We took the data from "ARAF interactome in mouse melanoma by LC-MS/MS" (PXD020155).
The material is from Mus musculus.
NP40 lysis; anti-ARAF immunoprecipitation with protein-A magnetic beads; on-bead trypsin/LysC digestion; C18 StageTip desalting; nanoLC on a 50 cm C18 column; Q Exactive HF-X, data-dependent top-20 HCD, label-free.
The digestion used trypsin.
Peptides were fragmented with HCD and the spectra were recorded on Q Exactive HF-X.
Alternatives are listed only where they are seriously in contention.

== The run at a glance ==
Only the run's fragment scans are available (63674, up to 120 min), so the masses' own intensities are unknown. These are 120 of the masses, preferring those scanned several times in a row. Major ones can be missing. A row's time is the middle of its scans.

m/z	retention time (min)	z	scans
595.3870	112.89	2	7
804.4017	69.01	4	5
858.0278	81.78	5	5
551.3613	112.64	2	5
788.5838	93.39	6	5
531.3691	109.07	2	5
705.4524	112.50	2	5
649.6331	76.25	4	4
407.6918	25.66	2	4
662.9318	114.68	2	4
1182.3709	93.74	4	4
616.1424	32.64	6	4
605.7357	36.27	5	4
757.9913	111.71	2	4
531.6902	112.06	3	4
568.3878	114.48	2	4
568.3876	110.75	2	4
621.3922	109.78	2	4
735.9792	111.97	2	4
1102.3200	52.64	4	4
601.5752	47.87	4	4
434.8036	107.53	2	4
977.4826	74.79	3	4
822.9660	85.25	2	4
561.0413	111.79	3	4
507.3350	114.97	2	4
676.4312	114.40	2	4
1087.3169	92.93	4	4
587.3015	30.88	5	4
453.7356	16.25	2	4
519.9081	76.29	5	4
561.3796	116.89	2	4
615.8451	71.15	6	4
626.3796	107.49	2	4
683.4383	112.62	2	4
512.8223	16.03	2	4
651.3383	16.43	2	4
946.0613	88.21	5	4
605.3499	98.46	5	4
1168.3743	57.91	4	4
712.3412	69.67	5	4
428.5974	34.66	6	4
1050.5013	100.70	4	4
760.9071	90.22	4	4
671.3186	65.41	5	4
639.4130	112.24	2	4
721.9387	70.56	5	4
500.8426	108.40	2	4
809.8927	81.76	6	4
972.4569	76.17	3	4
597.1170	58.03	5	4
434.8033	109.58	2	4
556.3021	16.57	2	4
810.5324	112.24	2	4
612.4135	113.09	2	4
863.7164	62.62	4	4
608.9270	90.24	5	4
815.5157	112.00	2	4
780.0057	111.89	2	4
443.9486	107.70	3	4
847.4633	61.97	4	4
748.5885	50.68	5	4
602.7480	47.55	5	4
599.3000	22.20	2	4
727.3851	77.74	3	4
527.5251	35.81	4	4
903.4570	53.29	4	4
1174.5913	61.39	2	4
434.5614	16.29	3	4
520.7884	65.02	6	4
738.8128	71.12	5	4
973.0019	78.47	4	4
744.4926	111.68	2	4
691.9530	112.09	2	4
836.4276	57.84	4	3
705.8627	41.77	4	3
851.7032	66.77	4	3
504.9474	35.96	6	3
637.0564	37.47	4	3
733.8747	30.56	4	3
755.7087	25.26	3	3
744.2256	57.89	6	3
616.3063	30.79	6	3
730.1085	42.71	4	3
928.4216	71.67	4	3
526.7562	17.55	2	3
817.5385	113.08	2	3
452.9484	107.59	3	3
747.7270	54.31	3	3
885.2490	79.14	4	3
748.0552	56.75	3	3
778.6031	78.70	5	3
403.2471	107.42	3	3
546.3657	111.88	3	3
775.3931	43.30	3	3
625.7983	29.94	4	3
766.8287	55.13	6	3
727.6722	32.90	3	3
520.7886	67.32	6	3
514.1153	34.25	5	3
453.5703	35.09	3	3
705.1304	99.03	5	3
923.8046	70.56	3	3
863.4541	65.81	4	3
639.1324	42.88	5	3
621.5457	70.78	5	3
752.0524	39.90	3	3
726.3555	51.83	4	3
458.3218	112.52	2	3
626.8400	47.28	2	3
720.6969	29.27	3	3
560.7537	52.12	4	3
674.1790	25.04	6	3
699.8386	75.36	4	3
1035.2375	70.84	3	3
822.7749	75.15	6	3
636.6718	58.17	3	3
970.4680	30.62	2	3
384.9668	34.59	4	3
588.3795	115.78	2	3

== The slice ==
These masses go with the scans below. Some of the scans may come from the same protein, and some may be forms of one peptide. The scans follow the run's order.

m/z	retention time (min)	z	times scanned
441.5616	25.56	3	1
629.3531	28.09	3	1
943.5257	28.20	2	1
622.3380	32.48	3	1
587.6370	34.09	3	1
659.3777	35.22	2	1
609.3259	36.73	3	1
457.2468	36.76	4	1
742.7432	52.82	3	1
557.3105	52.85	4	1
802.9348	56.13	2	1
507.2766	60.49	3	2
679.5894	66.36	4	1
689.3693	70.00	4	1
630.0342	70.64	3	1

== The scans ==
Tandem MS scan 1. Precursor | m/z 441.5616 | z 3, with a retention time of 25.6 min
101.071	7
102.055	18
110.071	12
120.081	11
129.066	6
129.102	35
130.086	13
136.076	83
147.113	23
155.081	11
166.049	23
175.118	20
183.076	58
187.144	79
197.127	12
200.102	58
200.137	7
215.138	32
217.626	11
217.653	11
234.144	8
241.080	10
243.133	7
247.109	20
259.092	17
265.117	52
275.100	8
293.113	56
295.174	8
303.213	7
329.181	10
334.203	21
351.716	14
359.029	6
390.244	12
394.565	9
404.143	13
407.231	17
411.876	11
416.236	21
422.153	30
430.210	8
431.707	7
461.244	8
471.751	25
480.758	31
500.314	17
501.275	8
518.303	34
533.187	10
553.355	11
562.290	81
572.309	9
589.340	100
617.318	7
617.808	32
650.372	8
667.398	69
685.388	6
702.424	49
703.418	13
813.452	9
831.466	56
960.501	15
Plausible peptides:
#1 AQYEEIAQRSK	firm
Annotated peaks: immonium Q (101.071); immonium E (102.055); y1-H2O (129.102); y1-NH3 (130.086); immonium Y (136.076); y1 (147.113); b2-NH3 (183.076); b2 (200.102); EI-CO internal (215.138); y2 (234.144); EE-H2O internal (241.080); EI internal (243.133); EE internal (259.092); YE-CO internal (265.117); YE-H2O internal (275.100); YE internal (293.113); y5++ (295.174); y6++ (351.716); y3 (390.244); YEE-H2O internal (404.143); y7-H2O++ (407.231); y7++ (416.236); YEE internal (422.153); y8-H2O++ (471.751); y8++ (480.758); y4-NH3 (501.275); y4 (518.303); y9++ (562.290); y5-NH3 (572.309); y5 (589.340); y10-H2O++ (617.318); y10-NH3++ (617.808); y6 (702.424); y7-H2O (813.452); y7 (831.466); y8 (960.501)

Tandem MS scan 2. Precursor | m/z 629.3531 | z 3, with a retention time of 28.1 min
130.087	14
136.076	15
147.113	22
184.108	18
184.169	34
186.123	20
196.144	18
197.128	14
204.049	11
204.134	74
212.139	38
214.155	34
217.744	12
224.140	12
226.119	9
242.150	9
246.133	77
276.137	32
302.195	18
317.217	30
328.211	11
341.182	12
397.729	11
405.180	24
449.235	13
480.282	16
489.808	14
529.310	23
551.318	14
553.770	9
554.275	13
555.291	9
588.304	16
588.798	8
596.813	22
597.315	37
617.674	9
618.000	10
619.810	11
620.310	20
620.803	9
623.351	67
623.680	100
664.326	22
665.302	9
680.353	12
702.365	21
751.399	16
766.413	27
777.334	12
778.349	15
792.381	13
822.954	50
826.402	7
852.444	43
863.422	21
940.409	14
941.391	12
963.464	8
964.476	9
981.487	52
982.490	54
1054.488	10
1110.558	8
Plausible peptides:
#1 QIIKGRDVIAQSQSGTGK	firm
Annotated peaks: y1-NH3 (130.087); y1 (147.113); y2-H2O (186.123); y2 (204.134); a2 (214.155); b2-H2O (224.140); b2 (242.150); b7-NH3++ (397.729); y5 (449.235); precursor-H2O+++ (623.351); precursor-NH3+++ (623.680); y7 (664.326); y14++ (702.365); y15++ (766.413); y8 (792.381); y16++ (822.954); y9 (863.422)

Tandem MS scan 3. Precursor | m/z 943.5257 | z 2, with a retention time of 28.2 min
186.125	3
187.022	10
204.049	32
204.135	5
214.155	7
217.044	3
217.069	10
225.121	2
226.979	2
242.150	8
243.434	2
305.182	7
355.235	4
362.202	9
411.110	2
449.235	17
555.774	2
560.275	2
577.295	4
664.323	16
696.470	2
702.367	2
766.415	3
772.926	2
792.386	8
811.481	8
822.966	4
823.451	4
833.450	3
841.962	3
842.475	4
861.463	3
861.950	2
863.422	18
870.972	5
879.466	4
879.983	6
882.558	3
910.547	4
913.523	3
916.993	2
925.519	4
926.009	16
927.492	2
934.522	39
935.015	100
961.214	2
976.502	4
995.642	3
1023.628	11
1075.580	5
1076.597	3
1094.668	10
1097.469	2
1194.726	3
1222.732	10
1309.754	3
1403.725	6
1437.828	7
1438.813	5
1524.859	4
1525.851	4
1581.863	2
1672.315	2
Same neutral mass as scan 2, in a different charge state and at about the same time. Recurring here: scan 2's y2, y5, y7, y8, y9, y14++, y15++ and y16++.
Plausible peptides:
#1 QIIKGRDVIAQSQSGTGK	firm
Annotated peaks: y2-H2O (186.125); y2 (204.135); a2 (214.155); b2-NH3 (225.121); b2 (242.150); y3 (305.182); b3 (355.235); y4 (362.202); y5 (449.235); y6-NH3 (560.275); y6 (577.295); y7 (664.323); y14++ (702.367); y15++ (766.415); y8 (792.386); b7 (811.481); y16++ (822.966); b16-NH3++ (833.450); b16++ (841.962); b17-H2O++ (861.463); b17-NH3++ (861.950); y9 (863.422); y17-NH3++ (870.972); a8 (882.558); b8 (910.547); precursor-H2O++ (934.522); precursor-NH3++ (935.015); y10 (976.502); a9 (995.642); b9 (1023.628); y11 (1075.580); b10 (1094.668); a11 (1194.726); b11 (1222.732); b12 (1309.754); y14 (1403.725); b13 (1437.828); b14 (1524.859); b14 iso1 (1525.851); b15 (1581.863)

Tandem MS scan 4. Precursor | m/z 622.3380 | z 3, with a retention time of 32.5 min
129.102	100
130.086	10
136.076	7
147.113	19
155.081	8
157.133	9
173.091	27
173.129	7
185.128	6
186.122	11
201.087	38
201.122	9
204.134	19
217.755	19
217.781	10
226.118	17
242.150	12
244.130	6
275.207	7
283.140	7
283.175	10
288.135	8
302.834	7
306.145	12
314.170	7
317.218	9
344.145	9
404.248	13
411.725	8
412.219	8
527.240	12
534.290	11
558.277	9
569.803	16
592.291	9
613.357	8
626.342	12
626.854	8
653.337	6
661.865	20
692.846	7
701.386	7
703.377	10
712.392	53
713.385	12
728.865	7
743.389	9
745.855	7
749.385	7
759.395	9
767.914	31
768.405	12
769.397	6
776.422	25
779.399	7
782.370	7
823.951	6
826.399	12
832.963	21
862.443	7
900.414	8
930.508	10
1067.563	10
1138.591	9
Plausible peptides:
#1 AELQTALAHTQQAARQK	firm
Annotated peaks: y1-H2O (129.102); y1-NH3 (130.086); y1 (147.113); a2 (173.091); b2 (201.087); b3 (314.170); y9++ (534.290); y10++ (569.803); y11++ (626.342); y12++ (661.865); y13-H2O++ (703.377); y13++ (712.392); y14-NH3++ (767.914); y14++ (776.422); y15-H2O++ (823.951); y15++ (832.963); y8 (930.508); y9 (1067.563); y10 (1138.591)

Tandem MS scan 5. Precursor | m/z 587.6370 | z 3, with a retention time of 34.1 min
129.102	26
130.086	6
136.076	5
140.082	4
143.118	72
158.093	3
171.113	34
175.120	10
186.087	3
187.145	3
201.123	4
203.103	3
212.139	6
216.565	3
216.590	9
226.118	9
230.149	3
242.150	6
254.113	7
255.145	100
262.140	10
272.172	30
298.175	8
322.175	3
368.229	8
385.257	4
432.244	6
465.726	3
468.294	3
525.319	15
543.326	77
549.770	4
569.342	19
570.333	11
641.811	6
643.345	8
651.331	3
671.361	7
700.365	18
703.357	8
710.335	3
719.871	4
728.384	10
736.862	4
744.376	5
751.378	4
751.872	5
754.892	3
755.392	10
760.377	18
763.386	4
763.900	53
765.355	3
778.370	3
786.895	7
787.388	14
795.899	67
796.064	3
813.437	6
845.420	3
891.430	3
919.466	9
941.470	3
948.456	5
Plausible peptides:
#1 AVANTM(+15.99)RTSLGPNGLDK	firm
Annotated peaks: y1-H2O (129.102); y1-NH3 (130.086); a2 (143.118); b2 (171.113); b3 (242.150); y2 (262.140); y6++ (322.175); y4 (432.244); b9-H2O++ (465.726); y6 (643.345); y13-CH4SO++ (671.361); y7 (700.365); y13++ (703.357); y14-H2O++ (751.378); y14-NH3++ (751.872); b7 (760.377); y15-CH4SO++ (763.900); y15-H2O++ (786.895); y15-NH3++ (787.388); y15++ (795.899); y8 (813.437); y16++ (845.420); b9 (948.456)

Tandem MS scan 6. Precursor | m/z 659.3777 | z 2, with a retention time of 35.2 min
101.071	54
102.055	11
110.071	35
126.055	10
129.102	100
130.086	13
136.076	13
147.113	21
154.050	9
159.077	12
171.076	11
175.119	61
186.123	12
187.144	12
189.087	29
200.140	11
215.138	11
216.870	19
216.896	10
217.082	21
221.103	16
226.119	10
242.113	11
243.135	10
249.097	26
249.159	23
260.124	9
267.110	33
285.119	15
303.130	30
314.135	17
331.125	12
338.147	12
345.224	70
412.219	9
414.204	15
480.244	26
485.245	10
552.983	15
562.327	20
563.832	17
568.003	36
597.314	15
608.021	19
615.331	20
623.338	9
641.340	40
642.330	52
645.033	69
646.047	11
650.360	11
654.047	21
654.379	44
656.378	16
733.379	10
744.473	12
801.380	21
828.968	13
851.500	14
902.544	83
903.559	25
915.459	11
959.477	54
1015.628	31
Plausible peptides:
#1 SSQIGTSQLLKR	good
Annotated peaks: immonium Q (101.071); y1 (175.119); b3-H2O (285.119); b3 (303.130); y10-NH3++ (563.832); y6 (744.473); y8 (902.544); y9 (1015.628)

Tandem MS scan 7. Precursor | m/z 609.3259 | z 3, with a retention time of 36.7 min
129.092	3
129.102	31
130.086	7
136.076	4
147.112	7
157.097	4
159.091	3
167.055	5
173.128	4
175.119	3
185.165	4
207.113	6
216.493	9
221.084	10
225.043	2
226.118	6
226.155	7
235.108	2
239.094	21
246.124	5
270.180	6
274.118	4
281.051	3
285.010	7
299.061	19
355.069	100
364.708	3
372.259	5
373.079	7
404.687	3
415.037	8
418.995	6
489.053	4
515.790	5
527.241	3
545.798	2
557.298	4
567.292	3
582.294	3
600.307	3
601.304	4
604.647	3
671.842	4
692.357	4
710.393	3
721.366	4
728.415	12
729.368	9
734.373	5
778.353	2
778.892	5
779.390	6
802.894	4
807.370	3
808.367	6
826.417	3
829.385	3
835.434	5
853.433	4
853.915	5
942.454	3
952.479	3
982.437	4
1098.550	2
Plausible peptides:
#1 GVIVDKDFSHPQMPKK	good
Annotated peaks: a2 (129.102); y1-NH3 (130.086); y1 (147.112); b2 (157.097); b3 (270.180); y6++ (364.708); y3 (372.259); y11++ (671.842); y6 (728.415); y12++ (729.368); y13++ (778.892); y13++ iso1 (779.390); y14++ (835.434); b10 (1098.550)

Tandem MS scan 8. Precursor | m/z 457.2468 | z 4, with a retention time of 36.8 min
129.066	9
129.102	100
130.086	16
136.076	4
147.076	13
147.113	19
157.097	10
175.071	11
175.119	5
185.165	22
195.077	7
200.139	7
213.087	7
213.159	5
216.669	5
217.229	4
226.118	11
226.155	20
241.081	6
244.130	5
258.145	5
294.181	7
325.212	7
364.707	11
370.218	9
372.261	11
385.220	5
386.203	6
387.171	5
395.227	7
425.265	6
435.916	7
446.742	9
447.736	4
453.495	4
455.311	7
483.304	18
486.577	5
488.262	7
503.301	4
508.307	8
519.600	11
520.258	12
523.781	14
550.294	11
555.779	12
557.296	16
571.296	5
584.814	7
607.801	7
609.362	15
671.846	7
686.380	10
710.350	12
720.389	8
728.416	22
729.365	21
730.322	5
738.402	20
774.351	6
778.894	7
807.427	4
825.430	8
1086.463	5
The same neutral mass as scan 7, in a different charge state and at about the same time. Shared peaks include scan 7's b2, y1, y3, y6, y6++, y11++, y12++ and y13++.
Plausible peptides:
#1 GVIVDKDFSHPQMPKK	firm
Annotated peaks: a2 (129.102); y1-NH3 (130.086); y1 (147.113); b2 (157.097); VI-CO internal (185.165); VI internal (213.159); PQ internal (226.118); PK internal (226.155); DK internal (244.130); y6++ (364.707); y3 (372.261); y12+++ (486.577); y4 (503.301); y13+++ (519.600); y9++ (550.294); y14+++ (557.296); y10++ (607.801); y11++ (671.846); y6 (728.416); y12++ (729.365); y13++ (778.894)
Likely co-fragmented peptide: SSETLTFK/2 at m/z 456.74, with b2 (175.071); y2 (294.181); y3 (395.227); y5 (609.362); y6 (738.402); y7 (825.430)

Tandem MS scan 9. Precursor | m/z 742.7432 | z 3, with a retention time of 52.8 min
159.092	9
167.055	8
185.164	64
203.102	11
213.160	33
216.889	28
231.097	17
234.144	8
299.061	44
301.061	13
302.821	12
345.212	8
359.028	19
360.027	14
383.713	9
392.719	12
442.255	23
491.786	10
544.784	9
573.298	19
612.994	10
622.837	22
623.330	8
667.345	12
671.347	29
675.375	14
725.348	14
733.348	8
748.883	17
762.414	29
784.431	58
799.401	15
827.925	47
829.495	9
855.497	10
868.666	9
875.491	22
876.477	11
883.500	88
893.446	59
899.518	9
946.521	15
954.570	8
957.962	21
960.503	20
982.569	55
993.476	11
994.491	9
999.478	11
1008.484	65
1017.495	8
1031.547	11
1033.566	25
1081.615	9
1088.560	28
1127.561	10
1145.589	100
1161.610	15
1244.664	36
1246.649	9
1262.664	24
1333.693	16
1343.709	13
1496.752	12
Plausible peptides:
#1 IRAENSLVVVGGADDNLRISK	firm
Annotated peaks: y2 (234.144); b7-H2O++ (383.713); b7++ (392.719); b8++ (442.255); b9++ (491.786); y10++ (544.784); y11++ (573.298); y12++ (622.837); b6 (671.347); b15++ (748.883); b7 (784.431); b8 (883.500); a9 (954.570); y8 (960.503); b9 (982.569); y9 (1031.547); y10 (1088.560); y11-H2O (1127.561); y11 (1145.589); y12 (1244.664); y13 (1343.709); b15 (1496.752)
Likely co-fragmented peptide: LVTEMGTYATQSALSSSRPTK/3 at m/z 743.38, with b2 (213.160); y3 (345.212); y6 (675.375); y7 (762.414); y8 (875.491); y10 (1033.566); y12 (1262.664)

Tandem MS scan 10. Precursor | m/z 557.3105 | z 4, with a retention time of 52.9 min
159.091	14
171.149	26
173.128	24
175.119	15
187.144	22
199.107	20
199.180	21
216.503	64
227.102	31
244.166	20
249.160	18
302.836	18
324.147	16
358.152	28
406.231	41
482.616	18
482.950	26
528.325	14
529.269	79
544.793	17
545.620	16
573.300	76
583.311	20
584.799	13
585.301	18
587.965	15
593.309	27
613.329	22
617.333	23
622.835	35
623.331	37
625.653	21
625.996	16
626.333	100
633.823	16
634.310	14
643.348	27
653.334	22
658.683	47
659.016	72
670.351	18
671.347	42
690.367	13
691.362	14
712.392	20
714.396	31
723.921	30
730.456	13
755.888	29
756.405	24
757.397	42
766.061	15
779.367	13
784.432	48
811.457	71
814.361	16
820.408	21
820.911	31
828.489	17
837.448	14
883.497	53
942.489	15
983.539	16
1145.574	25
The same neutral mass as scan 9, in a different charge state and at about the same time. The peaks in common include scan 9's b6, b7, b8, y10++, y11, y11++ and y12++.
Plausible peptides:
#1 IRAENSLVVVGGADDNLRISK	good
Annotated peaks: y10++ (544.793); y11++ (573.300); y12++ (622.835); y12++ iso1 (623.331); a6 (643.348); b6-H2O (653.334); b6 (671.347); y6 (730.456); b7 (784.432); b8 (883.497); y8-H2O (942.489); y11 (1145.574)

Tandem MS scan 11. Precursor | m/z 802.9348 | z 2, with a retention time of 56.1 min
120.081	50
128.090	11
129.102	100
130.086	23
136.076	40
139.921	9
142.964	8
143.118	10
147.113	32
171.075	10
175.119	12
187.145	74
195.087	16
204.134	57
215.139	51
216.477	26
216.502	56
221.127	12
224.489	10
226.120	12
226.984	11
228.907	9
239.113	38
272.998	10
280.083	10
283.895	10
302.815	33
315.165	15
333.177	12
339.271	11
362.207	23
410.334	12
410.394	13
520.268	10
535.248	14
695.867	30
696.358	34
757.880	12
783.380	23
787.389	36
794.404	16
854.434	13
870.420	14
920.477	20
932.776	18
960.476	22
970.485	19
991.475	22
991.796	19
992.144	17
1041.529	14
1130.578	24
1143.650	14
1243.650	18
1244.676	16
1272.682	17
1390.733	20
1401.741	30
Plausible peptides:
#1 TLFLAVRVENEEGK	firm
Annotated peaks: immonium F (120.081); y1-H2O (129.102); y1-NH3 (130.086); y1 (147.113); a2 (187.145); y2 (204.134); b2 (215.139); y3-H2O (315.165); y3 (333.177); b3 (362.207); y12++ (695.867); y8 (960.476); y9-H2O (1041.529); y10 (1130.578); b10 (1143.650); y11 (1243.650); b11 (1272.682); y12 (1390.733); b12 (1401.741)

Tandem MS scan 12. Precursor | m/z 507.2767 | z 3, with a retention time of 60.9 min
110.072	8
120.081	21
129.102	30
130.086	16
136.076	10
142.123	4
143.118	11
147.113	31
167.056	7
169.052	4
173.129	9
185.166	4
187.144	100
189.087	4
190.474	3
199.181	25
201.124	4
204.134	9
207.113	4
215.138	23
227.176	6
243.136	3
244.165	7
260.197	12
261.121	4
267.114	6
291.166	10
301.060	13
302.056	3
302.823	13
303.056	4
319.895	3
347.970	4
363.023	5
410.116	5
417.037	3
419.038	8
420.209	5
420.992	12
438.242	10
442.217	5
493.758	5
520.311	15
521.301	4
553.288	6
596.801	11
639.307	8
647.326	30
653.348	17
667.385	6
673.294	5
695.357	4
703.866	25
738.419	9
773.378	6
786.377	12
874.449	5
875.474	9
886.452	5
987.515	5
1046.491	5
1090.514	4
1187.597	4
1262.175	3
Plausible peptides:
#1 TLLSTEHAFPYIK	firm
Annotated peaks: immonium H (110.072); immonium F (120.081); y1-H2O (129.102); y1-NH3 (130.086); immonium Y (136.076); y1 (147.113); LS-CO internal (173.129); a2 (187.144); ST internal (189.087); LL-CO internal (199.181); LS internal (201.124); b2 (215.138); LL internal (227.176); y2 (260.197); PY internal (261.121); y7++ (438.242); y8-H2O++ (493.758); y4 (520.311); y9++ (553.288); y10++ (596.801); y11++ (653.348); y5 (667.385); y6 (738.419); y7 (875.474)

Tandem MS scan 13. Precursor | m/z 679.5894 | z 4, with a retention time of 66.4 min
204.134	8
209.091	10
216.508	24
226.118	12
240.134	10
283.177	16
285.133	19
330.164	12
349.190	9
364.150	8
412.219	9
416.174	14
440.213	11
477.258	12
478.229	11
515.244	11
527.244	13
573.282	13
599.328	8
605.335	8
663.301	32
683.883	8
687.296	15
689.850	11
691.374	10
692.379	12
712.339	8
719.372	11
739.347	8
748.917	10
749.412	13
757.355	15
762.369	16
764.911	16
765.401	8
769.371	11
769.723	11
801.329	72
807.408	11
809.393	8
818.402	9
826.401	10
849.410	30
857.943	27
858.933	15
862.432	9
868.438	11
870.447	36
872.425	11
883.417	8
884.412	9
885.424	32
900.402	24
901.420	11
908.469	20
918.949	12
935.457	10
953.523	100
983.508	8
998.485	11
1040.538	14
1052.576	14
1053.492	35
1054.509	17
Plausible peptides:
#1 FHMVDGNVTGEFTDLVPEKHIAMK	firm
Annotated peaks: b2 (285.133); TDL internal (330.164); y3 (349.190); FTD internal (364.150); b3 (416.174); y8++ (477.258); b4 (515.244); y5 (599.328); PEKHI internal (605.335); b6 (687.296); y12++ (691.374); y13++ (764.911); b7 (801.329); y15++ (857.943); b8 (900.402); y16++ (908.469); y8 (953.523); y9 (1052.576)

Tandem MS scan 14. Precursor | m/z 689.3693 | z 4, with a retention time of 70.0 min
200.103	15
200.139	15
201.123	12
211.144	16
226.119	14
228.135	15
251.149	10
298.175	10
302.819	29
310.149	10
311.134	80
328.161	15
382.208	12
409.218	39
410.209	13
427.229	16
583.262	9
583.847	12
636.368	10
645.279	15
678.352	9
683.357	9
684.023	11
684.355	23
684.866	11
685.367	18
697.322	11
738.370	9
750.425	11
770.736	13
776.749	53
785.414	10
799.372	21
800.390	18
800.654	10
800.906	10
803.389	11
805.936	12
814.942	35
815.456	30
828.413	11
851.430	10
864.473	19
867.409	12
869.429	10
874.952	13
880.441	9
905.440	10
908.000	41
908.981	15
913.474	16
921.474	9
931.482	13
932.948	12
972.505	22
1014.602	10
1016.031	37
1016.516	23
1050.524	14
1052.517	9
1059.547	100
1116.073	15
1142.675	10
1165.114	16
Plausible peptides:
#1 QAQVPISSESVEDIEKEELRVQLK	firm
Annotated peaks: b2 (200.103); QV-CO internal (200.139); IS internal (201.123); PI internal (211.144); QV internal (228.135); PIS internal (298.175); b3-H2O (310.149); b3-NH3 (311.134); b3 (328.161); b4-H2O (409.218); b4-NH3 (410.209); b4 (427.229); y10++ (636.368); precursor-H2O++++ (684.866); y12++ (750.425); y20+++ (776.749); y13-H2O++ (805.936); y13++ (814.942); y14++ (864.473); y15++ (908.000); y16++ (972.505); y8 (1014.602); y17++ (1016.031); y18++ (1059.547); y19++ (1116.073); y9 (1142.675)

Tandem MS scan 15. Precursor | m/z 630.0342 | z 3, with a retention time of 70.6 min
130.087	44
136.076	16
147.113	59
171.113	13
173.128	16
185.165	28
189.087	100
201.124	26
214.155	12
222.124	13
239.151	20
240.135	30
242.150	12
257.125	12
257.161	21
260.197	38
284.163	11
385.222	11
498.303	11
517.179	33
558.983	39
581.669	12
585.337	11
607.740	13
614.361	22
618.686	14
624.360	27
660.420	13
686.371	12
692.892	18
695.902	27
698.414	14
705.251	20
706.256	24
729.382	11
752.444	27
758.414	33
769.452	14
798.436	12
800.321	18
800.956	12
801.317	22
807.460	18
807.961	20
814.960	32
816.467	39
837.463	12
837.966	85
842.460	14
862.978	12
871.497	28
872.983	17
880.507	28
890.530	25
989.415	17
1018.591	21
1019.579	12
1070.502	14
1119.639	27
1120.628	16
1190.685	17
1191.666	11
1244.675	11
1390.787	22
Plausible peptides:
#1 KQQISLATQMVRMILK	firm
Annotated peaks: y1-NH3 (130.087); y1 (147.113); IS-CO internal (173.128); IS internal (201.124); QI-CO internal (214.155); b2-H2O (239.151); b2-NH3 (240.135); QI internal (242.150); QQ internal (257.125); b2 (257.161); y2 (260.197); b5-H2O++ (284.163); b3 (385.222); b4 (498.303); b5 (585.337); precursor-NH3+++ (624.360); y5 (660.420); b12++ (692.892); y12++ (695.902); b6 (698.414); y13++ (752.444); b13++ (758.414); b7 (769.452); y14-H2O++ (807.460); y14-NH3++ (807.961); b14++ (814.960); y14++ (816.467); b15-NH3++ (862.978); b15++ (871.497); y15++ (880.507); y7 (890.530); y8 (1018.591); y9 (1119.639); y10 (1190.685); y12 (1390.787)

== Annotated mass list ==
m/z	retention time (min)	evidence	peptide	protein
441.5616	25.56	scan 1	AQYEEIAQRSK	KRT2 of Homo sapiens (or a close relative), a contaminant
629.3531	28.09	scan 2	QIIKGRDVIAQSQSGTGK	Eif4a3
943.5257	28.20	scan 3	QIIKGRDVIAQSQSGTGK	Eif4a3
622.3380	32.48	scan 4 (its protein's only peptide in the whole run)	AELQTALAHTQQAARQK	Golga2 (rests on one peptide)
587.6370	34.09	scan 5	AVANTM(+15.99)RTSLGPNGLDK	Cct5
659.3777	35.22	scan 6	SSQIGTSQLLKR	Kansl3
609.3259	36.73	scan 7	GVIVDKDFSHPQMPKK	Cct5
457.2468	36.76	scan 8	GVIVDKDFSHPQMPKK	Cct5
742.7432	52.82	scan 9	IRAENSLVVVGGADDNLRISK	Kansl3
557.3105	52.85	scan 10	IRAENSLVVVGGADDNLRISK	Kansl3
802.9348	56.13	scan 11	TLFLAVRVENEEGK	Ahsa1
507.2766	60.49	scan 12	TLLSTEHAFPYIK	Dock6
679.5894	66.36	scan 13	FHMVDGNVTGEFTDLVPEKHIAMK	Ahsa1
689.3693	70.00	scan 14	QAQVPISSESVEDIEKEELRVQLK	a variant or close relative of Kansl3
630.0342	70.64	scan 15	KQQISLATQMVRMILK	Cct5

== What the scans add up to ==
- Scans 5, 7, 8 and 15: 3 peptides of T-complex protein 1 subunit epsilon (Cct5, P80316). These scans cover residues 43-59, 227-242 and 514-529 of its 541 residues.
- Scans 6, 9, 10 and 14: 3 peptides of KAT8 regulatory NSL complex subunit 3 (Kansl3, A2RSY1) or of its close relatives.
- Scans 11 and 13: 2 peptides of Activator of 90 kDa heat shock protein ATPase homolog 1 (Ahsa1, Q8BK64). These scans cover residues 42-55 and 250-273 of its 338 residues.